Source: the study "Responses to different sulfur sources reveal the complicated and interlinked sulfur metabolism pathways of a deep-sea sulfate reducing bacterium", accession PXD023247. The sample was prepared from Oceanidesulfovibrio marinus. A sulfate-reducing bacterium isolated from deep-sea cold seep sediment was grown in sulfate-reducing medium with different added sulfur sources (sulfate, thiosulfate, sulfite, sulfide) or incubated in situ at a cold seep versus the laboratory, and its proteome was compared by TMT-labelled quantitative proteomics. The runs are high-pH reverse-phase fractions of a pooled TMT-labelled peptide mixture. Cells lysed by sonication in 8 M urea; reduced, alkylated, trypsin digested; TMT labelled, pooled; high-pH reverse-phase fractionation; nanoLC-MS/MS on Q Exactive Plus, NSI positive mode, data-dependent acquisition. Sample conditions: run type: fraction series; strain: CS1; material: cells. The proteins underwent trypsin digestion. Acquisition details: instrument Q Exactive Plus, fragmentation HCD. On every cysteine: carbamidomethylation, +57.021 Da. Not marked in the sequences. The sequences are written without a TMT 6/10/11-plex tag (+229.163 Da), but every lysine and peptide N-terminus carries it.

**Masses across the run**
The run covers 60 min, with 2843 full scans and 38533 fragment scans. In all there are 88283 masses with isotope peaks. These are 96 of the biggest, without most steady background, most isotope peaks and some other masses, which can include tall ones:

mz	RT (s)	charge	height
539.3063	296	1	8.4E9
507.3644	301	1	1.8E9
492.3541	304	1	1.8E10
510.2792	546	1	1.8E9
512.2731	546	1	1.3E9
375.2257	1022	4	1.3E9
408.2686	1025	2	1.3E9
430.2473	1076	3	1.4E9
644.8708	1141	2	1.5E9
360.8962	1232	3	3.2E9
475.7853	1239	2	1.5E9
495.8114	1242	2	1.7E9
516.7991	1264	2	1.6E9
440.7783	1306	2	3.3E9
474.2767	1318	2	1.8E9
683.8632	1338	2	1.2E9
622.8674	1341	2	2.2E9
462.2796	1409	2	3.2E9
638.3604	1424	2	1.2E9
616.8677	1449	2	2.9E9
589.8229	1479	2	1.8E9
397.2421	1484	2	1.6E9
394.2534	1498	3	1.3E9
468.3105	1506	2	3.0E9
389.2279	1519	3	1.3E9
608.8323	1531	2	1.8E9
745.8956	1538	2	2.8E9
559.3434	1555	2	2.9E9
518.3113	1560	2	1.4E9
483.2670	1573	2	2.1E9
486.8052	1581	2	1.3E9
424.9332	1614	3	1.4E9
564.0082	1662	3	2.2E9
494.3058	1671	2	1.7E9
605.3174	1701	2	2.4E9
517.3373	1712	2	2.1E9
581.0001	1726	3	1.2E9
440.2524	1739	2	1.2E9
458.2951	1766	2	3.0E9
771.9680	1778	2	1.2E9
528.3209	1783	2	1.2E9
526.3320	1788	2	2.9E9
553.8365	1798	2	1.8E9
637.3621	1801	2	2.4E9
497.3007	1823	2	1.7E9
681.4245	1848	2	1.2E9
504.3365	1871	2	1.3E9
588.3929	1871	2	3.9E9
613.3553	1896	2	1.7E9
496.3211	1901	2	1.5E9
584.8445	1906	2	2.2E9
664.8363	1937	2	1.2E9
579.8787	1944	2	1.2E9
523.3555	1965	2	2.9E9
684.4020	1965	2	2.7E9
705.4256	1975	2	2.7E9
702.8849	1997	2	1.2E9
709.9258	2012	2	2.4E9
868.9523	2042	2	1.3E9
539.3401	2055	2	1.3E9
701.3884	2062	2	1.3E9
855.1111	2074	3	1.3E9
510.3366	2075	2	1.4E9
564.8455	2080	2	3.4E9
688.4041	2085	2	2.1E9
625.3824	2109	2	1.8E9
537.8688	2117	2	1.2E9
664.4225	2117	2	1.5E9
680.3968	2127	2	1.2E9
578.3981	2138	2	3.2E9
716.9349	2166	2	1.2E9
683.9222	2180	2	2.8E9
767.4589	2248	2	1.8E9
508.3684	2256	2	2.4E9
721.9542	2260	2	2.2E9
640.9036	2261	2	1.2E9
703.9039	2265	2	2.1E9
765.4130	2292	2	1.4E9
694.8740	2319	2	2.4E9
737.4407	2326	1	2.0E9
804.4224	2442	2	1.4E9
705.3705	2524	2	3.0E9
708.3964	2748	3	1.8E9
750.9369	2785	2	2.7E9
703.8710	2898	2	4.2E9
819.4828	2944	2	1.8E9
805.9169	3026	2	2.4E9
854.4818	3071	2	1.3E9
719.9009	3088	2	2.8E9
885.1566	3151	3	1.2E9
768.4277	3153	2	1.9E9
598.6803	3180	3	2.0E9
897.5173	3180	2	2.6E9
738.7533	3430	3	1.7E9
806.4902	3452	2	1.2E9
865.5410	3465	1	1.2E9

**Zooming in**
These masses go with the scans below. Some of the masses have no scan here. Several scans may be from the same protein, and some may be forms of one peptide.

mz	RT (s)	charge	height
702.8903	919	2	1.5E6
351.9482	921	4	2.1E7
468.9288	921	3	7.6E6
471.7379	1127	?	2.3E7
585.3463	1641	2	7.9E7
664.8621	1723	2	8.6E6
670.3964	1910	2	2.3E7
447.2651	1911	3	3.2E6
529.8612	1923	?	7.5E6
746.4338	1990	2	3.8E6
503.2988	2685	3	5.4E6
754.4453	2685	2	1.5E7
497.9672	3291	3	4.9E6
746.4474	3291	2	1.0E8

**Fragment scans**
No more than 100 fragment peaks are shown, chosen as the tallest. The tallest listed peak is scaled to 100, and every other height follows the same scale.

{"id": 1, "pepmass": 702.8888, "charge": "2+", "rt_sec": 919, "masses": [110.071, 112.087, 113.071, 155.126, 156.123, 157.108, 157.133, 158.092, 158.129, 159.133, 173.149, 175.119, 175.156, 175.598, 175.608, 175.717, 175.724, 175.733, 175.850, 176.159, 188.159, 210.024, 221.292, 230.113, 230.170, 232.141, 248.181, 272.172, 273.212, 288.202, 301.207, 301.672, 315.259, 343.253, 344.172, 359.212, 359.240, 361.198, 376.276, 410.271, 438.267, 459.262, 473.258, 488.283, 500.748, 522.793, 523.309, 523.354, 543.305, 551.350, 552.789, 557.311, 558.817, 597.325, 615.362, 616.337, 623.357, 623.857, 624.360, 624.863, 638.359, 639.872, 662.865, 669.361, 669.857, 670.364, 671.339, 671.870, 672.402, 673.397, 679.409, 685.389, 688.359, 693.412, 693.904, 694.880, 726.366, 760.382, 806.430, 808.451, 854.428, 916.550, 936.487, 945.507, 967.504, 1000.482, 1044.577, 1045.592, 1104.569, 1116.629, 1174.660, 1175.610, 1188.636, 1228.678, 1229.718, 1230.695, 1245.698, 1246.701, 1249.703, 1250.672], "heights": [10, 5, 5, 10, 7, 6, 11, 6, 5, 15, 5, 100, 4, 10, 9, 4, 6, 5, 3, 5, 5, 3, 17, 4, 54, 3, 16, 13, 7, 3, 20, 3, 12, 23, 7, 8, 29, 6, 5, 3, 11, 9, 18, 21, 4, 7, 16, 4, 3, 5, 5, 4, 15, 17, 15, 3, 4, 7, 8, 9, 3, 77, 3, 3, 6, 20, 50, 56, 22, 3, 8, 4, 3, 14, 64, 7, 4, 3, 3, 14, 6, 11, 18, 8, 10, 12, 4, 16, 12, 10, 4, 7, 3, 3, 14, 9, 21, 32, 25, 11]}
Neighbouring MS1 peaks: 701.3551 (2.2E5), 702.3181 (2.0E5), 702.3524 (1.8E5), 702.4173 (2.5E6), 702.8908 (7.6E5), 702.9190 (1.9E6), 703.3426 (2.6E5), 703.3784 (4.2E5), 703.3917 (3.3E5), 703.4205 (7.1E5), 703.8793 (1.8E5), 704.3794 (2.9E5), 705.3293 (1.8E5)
Match: AHLQEHVWR (prob. 99%)
From: endopeptidase La (DQK91_03750, A0A6P1ZN64)
Fragment annotation:
immonium H	110.071
immonium R-17	112.087
y1-18	157.108
y1-17	158.092
y1	175.119
cleaved tag	230.170
a1	273.212
b1	301.207
y2-17	344.172
y2	361.198
a2	410.271
b2	438.267
b6(2+)	473.258
b7(2+)	522.793
a3	523.354
b3	551.350
y8(2+)	552.789
y4	597.325
b4	679.409
y5	726.366
b5	808.451
y6	854.428
b6	945.507
y7	967.504
b7	1044.577
y8	1104.569

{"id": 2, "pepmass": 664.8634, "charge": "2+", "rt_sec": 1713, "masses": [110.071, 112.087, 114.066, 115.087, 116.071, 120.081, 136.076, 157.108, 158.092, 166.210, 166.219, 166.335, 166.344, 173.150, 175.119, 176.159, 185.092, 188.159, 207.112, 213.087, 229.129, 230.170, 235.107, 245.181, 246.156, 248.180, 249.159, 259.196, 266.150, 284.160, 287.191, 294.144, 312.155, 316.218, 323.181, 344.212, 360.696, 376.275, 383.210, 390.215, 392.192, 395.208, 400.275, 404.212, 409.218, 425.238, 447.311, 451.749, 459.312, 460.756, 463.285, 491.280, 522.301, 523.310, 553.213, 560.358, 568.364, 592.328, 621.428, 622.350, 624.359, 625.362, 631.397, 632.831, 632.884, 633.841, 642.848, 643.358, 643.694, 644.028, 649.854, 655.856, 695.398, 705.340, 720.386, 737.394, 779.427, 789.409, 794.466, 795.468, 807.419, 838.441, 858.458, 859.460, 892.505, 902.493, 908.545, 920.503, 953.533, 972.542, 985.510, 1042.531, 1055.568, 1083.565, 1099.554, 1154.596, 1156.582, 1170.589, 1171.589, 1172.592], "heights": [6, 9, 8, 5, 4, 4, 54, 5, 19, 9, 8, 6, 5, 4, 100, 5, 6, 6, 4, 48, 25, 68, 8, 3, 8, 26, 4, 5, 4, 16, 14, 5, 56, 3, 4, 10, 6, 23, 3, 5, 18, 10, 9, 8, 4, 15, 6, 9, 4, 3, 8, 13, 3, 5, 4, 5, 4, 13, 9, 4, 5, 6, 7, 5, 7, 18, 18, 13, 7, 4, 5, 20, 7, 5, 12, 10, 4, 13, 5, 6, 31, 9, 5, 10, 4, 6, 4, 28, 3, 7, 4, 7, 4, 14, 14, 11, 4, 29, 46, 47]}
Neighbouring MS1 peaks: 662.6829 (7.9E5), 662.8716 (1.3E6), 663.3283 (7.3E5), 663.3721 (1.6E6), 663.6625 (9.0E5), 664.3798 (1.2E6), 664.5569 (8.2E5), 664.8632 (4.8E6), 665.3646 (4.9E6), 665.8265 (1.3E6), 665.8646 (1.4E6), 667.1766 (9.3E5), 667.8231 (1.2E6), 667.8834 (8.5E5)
Match: GGFTAGSLYAR (prob. 99%)
From: endopeptidase La (DQK91_03750, A0A6P1ZN64)
Fragment annotation:
immonium R-17	112.087
immonium F	120.081
immonium Y	136.076
y1-18	157.108
y1-17	158.092
y1	175.119
y2-17	229.129
cleaved tag	230.170
y2	246.156
a1	259.196
b1	287.191
a2	316.218
b2	344.212
y3-17	392.192
y3	409.218
a3	463.285
b3	491.280
y4	522.301
b4	592.328
precursor-18(2+)	655.856
b6	720.386
y7	737.394
a7	779.427
b7-18	789.409
b7	807.419
y8	838.441
a8	892.505
b8-18	902.493
b8	920.503
y9	985.510
y10	1042.531
a9	1055.568
b9	1083.565
b10	1154.596

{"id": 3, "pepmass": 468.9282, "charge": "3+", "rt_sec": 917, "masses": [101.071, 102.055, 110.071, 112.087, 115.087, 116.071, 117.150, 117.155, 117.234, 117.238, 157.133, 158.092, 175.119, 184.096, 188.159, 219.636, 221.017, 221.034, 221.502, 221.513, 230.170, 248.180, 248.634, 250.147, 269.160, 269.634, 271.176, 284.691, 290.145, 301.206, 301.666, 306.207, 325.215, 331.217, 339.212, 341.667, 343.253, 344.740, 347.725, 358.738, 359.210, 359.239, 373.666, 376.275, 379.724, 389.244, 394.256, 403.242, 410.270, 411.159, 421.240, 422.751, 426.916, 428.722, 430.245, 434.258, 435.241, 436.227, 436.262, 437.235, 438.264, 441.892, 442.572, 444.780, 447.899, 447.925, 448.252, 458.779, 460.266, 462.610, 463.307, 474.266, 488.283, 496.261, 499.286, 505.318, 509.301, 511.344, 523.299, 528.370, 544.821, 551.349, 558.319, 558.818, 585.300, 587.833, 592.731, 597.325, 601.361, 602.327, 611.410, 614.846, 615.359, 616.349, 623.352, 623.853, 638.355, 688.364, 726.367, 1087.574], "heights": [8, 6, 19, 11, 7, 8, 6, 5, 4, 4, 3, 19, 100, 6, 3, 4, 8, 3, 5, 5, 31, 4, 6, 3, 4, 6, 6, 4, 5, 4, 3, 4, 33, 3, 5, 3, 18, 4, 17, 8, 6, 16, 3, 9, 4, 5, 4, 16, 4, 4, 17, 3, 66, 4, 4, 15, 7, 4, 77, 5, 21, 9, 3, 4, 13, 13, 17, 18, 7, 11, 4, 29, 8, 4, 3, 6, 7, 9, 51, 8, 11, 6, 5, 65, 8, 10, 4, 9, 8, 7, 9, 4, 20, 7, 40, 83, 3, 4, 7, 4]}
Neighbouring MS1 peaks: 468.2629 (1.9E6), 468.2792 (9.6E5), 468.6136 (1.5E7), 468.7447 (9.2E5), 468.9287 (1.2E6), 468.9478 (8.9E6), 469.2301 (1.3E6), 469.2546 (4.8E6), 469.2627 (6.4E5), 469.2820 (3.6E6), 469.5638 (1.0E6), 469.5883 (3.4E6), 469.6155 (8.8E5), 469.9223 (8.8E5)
Same neutral mass as scan 1, in a different charge state and at about the same time. Shared peaks include that scan's b1, b2, b3, y1, y4 and y5.
Match: AHLQEHVWR (prob. 99%)
From: endopeptidase La (DQK91_03750, A0A6P1ZN64)
Fragment annotation:
immonium Q	101.071
immonium E	102.055
immonium H	110.071
immonium R-17	112.087
y1-17	158.092
y1	175.119
b2(2+)	219.636
cleaved tag	230.170
b1	301.206
a2	410.270
b2	438.264
y3	460.266
b3	551.349
y4	597.325
y5	726.367

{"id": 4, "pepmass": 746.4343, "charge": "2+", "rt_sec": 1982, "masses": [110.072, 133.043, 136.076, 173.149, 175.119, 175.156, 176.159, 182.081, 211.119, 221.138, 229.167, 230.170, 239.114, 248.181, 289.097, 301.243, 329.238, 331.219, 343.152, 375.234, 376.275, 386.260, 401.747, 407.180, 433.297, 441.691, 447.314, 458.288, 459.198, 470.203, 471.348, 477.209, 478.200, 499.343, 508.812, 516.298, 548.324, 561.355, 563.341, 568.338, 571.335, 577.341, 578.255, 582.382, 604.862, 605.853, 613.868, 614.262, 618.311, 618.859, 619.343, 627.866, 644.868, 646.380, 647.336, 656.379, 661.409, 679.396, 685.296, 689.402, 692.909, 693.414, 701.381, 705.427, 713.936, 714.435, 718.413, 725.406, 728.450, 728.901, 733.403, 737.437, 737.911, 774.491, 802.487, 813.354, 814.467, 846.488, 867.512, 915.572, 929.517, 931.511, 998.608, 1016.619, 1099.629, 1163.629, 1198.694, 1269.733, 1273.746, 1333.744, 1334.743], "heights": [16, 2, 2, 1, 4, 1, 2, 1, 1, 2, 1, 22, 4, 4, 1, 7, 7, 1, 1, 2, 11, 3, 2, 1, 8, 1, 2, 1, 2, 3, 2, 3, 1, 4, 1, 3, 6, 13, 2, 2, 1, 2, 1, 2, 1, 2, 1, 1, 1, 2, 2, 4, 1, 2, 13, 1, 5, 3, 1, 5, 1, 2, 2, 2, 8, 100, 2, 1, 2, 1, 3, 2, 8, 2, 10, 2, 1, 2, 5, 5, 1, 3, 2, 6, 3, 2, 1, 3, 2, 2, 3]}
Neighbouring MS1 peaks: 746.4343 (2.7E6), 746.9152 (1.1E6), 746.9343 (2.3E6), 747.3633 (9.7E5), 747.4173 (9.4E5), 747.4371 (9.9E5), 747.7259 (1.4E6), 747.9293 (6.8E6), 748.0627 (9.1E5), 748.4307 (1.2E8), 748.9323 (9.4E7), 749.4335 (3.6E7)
Match: VGLM[+15.9949]LGDGQK (prob. 99%)
From: Glycerol-3-phosphate dehydrogenase [NAD(P)+] (gpsA, A0ABX6NHU0)
Fragment annotation:
cleaved tag	230.170
a1	301.243
b1	329.238
y1	376.275
b2	386.260
a3	471.348
b3	499.343
y3	561.355
b4-64	582.382
b4	646.380
precursor-64(2+)	714.435
y5	733.403
y6	846.488
b7-64	867.512
b7	931.511
y9-64	1099.629
y9	1163.629

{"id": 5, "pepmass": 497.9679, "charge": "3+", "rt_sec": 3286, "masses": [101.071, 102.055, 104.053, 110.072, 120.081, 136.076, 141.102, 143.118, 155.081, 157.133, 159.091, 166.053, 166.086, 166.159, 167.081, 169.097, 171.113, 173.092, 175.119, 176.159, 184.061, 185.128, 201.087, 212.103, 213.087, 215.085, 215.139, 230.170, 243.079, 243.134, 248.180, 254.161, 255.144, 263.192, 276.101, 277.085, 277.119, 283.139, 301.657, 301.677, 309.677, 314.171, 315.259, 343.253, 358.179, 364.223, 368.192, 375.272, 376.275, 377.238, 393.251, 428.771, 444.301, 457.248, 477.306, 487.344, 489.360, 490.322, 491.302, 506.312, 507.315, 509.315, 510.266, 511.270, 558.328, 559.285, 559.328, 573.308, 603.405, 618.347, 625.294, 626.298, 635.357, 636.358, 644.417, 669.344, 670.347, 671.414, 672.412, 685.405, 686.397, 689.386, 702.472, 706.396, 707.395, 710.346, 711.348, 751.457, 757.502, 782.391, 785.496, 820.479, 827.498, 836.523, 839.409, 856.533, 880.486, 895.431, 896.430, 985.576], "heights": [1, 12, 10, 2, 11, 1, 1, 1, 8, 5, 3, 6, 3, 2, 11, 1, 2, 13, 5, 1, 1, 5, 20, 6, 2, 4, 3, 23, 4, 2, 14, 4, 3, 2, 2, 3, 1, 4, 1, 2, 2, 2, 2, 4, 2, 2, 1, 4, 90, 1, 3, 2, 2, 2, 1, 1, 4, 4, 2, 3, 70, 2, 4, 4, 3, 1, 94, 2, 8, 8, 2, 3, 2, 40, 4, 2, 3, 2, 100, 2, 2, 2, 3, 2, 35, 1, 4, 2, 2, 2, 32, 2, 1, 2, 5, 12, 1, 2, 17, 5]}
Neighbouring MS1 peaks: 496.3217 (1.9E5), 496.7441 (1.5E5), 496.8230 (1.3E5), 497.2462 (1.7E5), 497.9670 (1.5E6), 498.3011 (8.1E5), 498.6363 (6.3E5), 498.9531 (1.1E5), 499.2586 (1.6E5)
Match: LTDILAEMK (prob. 99%)
From: Glycerol-3-phosphate dehydrogenase [NAD(P)+] (gpsA, A0ABX6NHU0)
Fragment annotation:
immonium E	102.055
immonium M	104.053
internal LA-28	157.133
internal AE-28	173.092
internal LA	185.128
internal AE	201.087
cleaved tag	230.170
y2(2+)	254.161
y3-18(2+)	309.677
internal LAE	314.171
a1	315.259
b1	343.253
y1	376.275
b2	444.301
y2	507.315
b3	559.328
y3-18	618.347
y3	636.358
a4	644.417
b4	672.412
y4-18	689.386
y4	707.395
a5	757.502
b5	785.496
y5	820.479
b6	856.533
b7	985.576

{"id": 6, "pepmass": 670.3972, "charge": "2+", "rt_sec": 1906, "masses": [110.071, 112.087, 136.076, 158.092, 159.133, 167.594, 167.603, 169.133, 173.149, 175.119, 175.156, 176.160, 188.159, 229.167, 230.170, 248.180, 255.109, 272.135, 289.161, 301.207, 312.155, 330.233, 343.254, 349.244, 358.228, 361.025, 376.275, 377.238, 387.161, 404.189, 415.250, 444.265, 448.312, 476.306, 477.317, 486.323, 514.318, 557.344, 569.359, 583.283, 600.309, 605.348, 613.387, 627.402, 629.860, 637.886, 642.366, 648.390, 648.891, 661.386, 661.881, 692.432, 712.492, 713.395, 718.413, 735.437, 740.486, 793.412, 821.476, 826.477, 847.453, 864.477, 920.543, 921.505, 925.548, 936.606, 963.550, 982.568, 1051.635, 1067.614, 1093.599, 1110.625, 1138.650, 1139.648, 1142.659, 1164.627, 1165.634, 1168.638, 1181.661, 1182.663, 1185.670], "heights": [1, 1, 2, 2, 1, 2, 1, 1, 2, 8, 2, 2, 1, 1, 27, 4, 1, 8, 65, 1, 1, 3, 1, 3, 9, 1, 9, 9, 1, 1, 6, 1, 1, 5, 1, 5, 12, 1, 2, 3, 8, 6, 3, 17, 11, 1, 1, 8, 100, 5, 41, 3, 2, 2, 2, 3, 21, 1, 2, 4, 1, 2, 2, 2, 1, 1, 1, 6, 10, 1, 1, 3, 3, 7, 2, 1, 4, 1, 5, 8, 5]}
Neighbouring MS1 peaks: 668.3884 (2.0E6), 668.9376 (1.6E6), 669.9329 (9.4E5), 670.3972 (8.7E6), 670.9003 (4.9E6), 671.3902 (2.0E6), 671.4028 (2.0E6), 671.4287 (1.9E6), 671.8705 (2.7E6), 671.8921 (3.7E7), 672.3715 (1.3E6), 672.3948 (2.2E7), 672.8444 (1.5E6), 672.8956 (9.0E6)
Match: QGVLIPVDNR (prob. 99%)
From: endopeptidase La (DQK91_03750, A0A6P1ZN64)
Fragment annotation:
immonium R-17	112.087
y1-17	158.092
y1	175.119
cleaved tag	230.170
y2-17	272.135
y2	289.161
internal PVD	312.155
a1	330.233
b1	358.228
y3-17	387.161
y3	404.189
b2	415.250
a3	486.323
b3	514.318
y5-17	583.283
y5	600.309
b4	627.402
precursor-18(2+)	661.386
precursor-17(2+)	661.881
a5	712.492
y6	713.395
b5	740.486
y7	826.477
y8	925.548
b7	936.606
y9	982.568
b8	1051.635

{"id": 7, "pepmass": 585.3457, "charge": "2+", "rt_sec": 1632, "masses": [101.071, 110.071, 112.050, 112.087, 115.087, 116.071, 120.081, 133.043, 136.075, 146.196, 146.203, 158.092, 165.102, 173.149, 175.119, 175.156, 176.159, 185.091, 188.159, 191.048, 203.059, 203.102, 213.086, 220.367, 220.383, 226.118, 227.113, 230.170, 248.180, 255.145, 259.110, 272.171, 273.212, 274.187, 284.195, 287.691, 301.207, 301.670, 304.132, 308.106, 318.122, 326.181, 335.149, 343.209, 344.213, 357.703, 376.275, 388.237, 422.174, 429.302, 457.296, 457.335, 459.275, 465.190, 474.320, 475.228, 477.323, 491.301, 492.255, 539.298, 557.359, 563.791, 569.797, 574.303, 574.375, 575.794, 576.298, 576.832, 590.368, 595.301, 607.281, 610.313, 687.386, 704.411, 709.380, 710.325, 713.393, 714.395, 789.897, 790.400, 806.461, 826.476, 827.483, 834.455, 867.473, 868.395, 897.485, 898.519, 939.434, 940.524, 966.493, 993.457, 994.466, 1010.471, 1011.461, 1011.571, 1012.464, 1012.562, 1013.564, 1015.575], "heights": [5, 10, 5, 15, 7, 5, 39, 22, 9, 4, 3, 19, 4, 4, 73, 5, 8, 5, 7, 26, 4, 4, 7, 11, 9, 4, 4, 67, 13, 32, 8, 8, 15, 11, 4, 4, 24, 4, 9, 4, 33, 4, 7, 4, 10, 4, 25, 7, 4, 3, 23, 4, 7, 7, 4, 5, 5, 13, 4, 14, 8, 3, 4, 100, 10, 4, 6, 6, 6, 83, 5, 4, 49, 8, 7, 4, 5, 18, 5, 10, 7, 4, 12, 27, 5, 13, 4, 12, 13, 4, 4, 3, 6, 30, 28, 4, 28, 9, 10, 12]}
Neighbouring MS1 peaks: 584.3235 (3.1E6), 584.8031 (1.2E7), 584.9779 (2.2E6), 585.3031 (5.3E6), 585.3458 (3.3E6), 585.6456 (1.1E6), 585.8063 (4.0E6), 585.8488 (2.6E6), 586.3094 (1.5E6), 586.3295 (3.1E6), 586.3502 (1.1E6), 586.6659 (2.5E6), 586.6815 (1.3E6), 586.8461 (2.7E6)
Match: NLEQLAPR (prob. 99%)
From: endopeptidase La (DQK91_03750, A0A6P1ZN64)
Fragment annotation:
immonium Q	101.071
immonium R-17	112.087
y1-17	158.092
y1	175.119
cleaved tag	230.170
y2-17	255.145
y2	272.171
y3-17	326.181
y3	343.209
b1	344.213
a2	429.302
b2	457.296
precursor-17(2+)	576.832
y6	713.393
b4	714.395
y7	826.476
b5	827.483
b6	898.519

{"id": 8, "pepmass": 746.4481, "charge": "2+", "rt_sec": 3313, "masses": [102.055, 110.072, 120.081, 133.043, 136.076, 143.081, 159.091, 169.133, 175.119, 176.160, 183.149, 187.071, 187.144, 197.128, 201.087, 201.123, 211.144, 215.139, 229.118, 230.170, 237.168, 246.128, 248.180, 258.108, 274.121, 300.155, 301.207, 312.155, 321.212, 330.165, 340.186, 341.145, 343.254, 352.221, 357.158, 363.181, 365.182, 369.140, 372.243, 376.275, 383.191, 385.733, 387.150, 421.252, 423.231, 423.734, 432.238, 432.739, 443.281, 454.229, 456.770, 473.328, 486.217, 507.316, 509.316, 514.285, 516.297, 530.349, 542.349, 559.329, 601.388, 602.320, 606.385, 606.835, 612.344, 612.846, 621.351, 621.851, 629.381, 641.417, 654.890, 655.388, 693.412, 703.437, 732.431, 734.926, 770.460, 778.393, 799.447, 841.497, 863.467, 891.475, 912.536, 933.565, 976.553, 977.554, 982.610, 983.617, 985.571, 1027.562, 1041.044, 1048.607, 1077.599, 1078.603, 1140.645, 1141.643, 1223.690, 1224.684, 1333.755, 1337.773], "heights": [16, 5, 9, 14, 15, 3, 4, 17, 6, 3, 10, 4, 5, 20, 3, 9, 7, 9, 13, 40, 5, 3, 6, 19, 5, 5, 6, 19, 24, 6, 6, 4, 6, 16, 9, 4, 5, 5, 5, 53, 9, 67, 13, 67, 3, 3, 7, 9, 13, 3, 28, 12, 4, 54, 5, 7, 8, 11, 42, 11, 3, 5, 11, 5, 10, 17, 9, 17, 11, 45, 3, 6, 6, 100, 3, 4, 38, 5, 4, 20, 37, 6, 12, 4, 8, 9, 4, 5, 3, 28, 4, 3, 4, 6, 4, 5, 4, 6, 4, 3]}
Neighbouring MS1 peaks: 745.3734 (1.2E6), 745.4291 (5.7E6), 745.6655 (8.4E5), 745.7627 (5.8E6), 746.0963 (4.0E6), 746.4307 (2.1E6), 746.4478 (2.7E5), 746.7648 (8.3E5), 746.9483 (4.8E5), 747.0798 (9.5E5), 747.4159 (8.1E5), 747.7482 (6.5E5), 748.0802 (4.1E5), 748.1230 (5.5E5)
Same neutral mass as scan 5, at another charge and at about the same time. Recurring here: scan 5's b1, b3, b7, y1 and y2.
Match: LTDILAEMK (prob. 90%)
From: Glycerol-3-phosphate dehydrogenase [NAD(P)+] (gpsA, A0ABX6NHU0)
Fragment annotation:
immonium E	102.055
cleaved tag	230.170
b1	343.254
y1	376.275
y2	507.316
b3	559.329
y6	933.565
b7	985.571

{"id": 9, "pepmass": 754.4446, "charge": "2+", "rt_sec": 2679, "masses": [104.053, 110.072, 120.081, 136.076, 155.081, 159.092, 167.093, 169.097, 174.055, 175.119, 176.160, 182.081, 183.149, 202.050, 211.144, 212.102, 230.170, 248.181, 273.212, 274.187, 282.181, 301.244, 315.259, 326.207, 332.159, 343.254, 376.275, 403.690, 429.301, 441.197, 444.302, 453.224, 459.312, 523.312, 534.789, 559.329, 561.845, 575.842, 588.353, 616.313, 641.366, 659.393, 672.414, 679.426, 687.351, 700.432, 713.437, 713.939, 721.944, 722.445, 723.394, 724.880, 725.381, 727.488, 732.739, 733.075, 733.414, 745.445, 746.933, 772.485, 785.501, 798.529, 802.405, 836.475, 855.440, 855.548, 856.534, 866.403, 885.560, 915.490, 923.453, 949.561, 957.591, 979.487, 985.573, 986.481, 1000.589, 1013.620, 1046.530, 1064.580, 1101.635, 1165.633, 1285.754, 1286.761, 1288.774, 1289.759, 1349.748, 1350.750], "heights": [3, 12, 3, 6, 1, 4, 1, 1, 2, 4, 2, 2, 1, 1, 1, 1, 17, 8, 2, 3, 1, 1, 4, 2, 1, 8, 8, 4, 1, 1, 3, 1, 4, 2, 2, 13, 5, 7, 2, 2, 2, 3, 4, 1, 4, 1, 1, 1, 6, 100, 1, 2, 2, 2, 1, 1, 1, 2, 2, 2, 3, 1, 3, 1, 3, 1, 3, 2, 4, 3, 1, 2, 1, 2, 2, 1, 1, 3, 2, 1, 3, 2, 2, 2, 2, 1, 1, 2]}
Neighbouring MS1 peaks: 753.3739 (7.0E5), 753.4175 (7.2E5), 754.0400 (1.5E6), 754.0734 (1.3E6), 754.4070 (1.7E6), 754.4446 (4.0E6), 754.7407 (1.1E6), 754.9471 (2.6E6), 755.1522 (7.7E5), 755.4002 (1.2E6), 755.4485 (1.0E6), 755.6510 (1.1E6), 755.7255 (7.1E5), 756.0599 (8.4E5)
Compared with scan 5, the neutral mass is about 15.99 Da heavier. The peaks in common include that scan's b1, b2, b3, b4, b5, b6, b7 and y1. Moved by the same mass: scan 5's y2 to 523.312, y4 to 723.394, y5 to 836.475.
Match: LTDILAEM[+15.9949]K (prob. 99%)
From: Glycerol-3-phosphate dehydrogenase [NAD(P)+] (gpsA, A0ABX6NHU0)
Fragment annotation:
immonium M	104.053
cleaved tag	230.170
a1	315.259
b1	343.254
y1	376.275
b2	444.302
y2-64	459.312
y2	523.312
b3	559.329
y3-64	588.353
y4-64	659.393
b4	672.414
precursor-64(2+)	722.445
y4	723.394
precursor-18(2+)	745.445
b5	785.501
y5	836.475
b6	856.534
y6-64	885.560
y6	949.561
b7	985.573
y7-64	1000.589
y7	1064.580
y8-64	1101.635
y8	1165.633
Probably co-isolated: ITLGLAGTGHMLGTVTGM[+15.9949]ER/3 at m/z 754.07, with y1 175.119, b5 727.488, b6 798.529, b7 855.548, y8 866.403, y9 979.487, b9 1013.620

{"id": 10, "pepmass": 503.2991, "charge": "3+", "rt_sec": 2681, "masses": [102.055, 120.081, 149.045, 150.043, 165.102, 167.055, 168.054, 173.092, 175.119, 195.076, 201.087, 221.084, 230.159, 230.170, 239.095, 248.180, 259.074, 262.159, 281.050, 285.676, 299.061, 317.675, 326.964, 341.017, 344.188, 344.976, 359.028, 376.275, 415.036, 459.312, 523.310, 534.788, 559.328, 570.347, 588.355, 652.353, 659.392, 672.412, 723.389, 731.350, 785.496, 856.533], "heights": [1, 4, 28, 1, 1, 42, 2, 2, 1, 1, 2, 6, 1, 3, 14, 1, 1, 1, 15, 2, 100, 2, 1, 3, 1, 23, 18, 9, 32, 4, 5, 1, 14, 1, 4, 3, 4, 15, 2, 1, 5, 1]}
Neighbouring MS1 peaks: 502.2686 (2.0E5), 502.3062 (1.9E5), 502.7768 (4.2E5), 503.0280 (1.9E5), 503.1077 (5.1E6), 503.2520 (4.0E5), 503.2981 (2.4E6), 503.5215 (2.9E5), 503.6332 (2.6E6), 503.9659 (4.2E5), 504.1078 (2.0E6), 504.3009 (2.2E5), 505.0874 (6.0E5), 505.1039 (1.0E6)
The same neutral mass as scan 9, in a different charge state and at about the same time. Recurring here: that scan's b3, b4, b5, b6, y1, y2 and y4.
Match: LTDILAEM[+15.9949]K (prob. 90%)
From: Glycerol-3-phosphate dehydrogenase [NAD(P)+] (gpsA, A0ABX6NHU0)
Fragment annotation:
immonium E	102.055
y2-64(2+)	230.159
cleaved tag	230.170
y2(2+)	262.159
y3-18(2+)	317.675
y1	376.275
y2-64	459.312
y2	523.310
b3	559.328
y3-64	588.355
y3	652.353
y4-64	659.392
b4	672.412
y4	723.389
b5	785.496
b6	856.533

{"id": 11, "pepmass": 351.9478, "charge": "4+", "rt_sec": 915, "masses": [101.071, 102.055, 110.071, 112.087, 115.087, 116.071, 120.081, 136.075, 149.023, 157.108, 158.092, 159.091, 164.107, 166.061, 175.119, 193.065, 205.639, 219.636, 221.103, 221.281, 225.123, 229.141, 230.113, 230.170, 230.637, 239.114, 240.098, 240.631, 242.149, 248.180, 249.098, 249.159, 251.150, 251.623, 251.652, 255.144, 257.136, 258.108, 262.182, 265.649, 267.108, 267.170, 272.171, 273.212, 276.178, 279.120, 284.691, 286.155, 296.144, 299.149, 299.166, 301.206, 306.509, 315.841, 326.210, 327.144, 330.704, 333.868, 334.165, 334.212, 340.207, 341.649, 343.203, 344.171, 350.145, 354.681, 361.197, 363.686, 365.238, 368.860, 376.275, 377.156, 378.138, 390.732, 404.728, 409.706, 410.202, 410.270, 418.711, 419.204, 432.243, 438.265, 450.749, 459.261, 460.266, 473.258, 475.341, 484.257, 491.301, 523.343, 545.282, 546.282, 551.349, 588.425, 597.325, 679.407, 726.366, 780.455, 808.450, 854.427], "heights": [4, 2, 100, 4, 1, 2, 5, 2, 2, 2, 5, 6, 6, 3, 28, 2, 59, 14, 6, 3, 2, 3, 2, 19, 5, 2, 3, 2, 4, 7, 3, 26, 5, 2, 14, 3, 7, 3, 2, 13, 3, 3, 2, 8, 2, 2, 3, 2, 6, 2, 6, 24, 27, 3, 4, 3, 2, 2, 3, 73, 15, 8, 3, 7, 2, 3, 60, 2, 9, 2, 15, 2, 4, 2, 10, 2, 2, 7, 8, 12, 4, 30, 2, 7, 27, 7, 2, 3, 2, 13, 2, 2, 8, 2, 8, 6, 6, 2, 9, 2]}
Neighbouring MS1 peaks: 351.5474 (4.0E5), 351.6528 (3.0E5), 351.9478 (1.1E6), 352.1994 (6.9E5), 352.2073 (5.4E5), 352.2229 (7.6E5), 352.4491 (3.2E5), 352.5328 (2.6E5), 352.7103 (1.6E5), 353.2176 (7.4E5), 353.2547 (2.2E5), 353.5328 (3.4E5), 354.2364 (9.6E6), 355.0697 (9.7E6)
Same neutral mass as scan 3, in a different charge state and at about the same time. The peaks in common include scan 3's b1, b2, b2(2+), b3, y1, y3, y4 and y5.
Match: AHLQEHVWR (prob. 99%)
From: endopeptidase La (DQK91_03750, A0A6P1ZN64)
Fragment annotation:
immonium Q	101.071
immonium E	102.055
immonium H	110.071
immonium R-17	112.087
y1-18	157.108
y1-17	158.092
immonium W	159.091
y1	175.119
b2(2+)	219.636
internal QE-28	230.113
cleaved tag	230.170
y3(2+)	230.637
internal EH-28	239.114
internal QE-18	240.098
internal LQ	242.149
internal EH-18	249.098
internal HL	251.150
internal QE	258.108
internal EH	267.108
b3-18(2+)	267.170
a1	273.212
b3(2+)	276.178
internal VW	286.155
y4(2+)	299.166
b1	301.206
b6(3+)	315.841
b4(2+)	340.207
y2-17	344.171
y5-18(2+)	354.681
y2	361.197
y5(2+)	363.686
y8(3+)	368.860
b5(2+)	404.728
a2	410.270
y6-18(2+)	418.711
y6-17(2+)	419.204
b2	438.265
y3	460.266
b6(2+)	473.258
y7(2+)	484.257
b3	551.349
y4	597.325
b4	679.407
y5	726.366
a5	780.455
b5	808.450
y6	854.427

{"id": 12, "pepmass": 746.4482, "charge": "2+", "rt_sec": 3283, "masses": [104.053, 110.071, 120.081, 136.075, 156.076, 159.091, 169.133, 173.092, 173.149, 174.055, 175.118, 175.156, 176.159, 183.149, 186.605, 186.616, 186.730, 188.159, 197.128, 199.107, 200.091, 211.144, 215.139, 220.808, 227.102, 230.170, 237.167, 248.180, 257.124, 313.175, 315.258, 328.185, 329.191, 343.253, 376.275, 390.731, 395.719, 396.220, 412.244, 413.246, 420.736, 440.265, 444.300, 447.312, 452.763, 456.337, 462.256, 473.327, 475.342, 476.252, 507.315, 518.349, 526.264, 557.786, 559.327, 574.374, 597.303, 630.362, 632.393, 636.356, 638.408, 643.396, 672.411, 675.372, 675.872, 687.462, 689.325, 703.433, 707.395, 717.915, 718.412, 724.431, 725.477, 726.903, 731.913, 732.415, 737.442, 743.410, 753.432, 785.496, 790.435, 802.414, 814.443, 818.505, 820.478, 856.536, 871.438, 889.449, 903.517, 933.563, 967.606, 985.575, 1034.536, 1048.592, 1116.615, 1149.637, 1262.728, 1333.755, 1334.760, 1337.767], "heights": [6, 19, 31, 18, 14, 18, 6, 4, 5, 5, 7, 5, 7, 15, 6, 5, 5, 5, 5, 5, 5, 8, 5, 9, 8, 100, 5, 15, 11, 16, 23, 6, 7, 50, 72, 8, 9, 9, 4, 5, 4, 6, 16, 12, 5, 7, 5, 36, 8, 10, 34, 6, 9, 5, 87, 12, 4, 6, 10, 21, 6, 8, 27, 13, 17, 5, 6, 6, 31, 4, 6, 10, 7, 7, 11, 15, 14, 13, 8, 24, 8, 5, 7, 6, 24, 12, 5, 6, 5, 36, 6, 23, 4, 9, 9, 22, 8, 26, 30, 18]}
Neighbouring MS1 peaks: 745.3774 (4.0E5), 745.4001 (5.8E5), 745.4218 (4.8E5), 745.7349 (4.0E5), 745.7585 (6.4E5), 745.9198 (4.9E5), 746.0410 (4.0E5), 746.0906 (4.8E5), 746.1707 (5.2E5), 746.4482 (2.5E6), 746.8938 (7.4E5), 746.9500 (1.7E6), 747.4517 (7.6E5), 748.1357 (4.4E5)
Same neutral mass as scan 5, at another charge and at about the same time. Shared peaks include scan 5's b5, b6, b7, y1, y2, y3, y4 and y5.
Match: LTDILAEMK (prob. 99%)
From: Glycerol-3-phosphate dehydrogenase [NAD(P)+] (gpsA, A0ABX6NHU0)
Fragment annotation:
immonium M	104.053
cleaved tag	230.170
a1	315.258
b1	343.253
y1	376.275
b2	444.300
y2	507.315
b3	559.327
y3	636.356
b4	672.411
y4	707.395
precursor-18(2+)	737.442
b5	785.496
y5	820.478
b6	856.536
y6	933.563
b7	985.575
y7	1048.592
b8	1116.615
y8	1149.637

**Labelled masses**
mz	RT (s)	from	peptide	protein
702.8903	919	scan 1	AHLQEHVWR	endopeptidase La (A0A6P1ZN64)
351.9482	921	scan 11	AHLQEHVWR	endopeptidase La (A0A6P1ZN64)
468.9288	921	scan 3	AHLQEHVWR	endopeptidase La (A0A6P1ZN64)
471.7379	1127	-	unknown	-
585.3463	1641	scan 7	NLEQLAPR	endopeptidase La (A0A6P1ZN64)
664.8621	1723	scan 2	GGFTAGSLYAR	endopeptidase La (A0A6P1ZN64)
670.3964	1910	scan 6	QGVLIPVDNR	endopeptidase La (A0A6P1ZN64)
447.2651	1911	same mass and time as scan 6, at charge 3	QGVLIPVDNR	endopeptidase La (A0A6P1ZN64)
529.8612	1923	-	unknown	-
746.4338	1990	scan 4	VGLM[+15.9949]LGDGQK	gpsA
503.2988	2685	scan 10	LTDILAEM[+15.9949]K	gpsA
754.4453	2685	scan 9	LTDILAEM[+15.9949]K	gpsA
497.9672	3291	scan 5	LTDILAEMK	gpsA
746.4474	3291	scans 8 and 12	LTDILAEMK	gpsA

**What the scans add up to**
- Scans 1, 2, 3, 6, 7 and 11: 4 peptides of endopeptidase La (DQK91_03750, A0A6P1ZN64). These scans cover residues 283-290, 458-466, 726-735 and 780-790 of its 814 residues.
- Scans 4, 5, 8, 9, 10 and 12: 2 peptides of Glycerol-3-phosphate dehydrogenase [NAD(P)+] (gpsA, A0ABX6NHU0). These scans cover residues 258-276 of its 330 residues.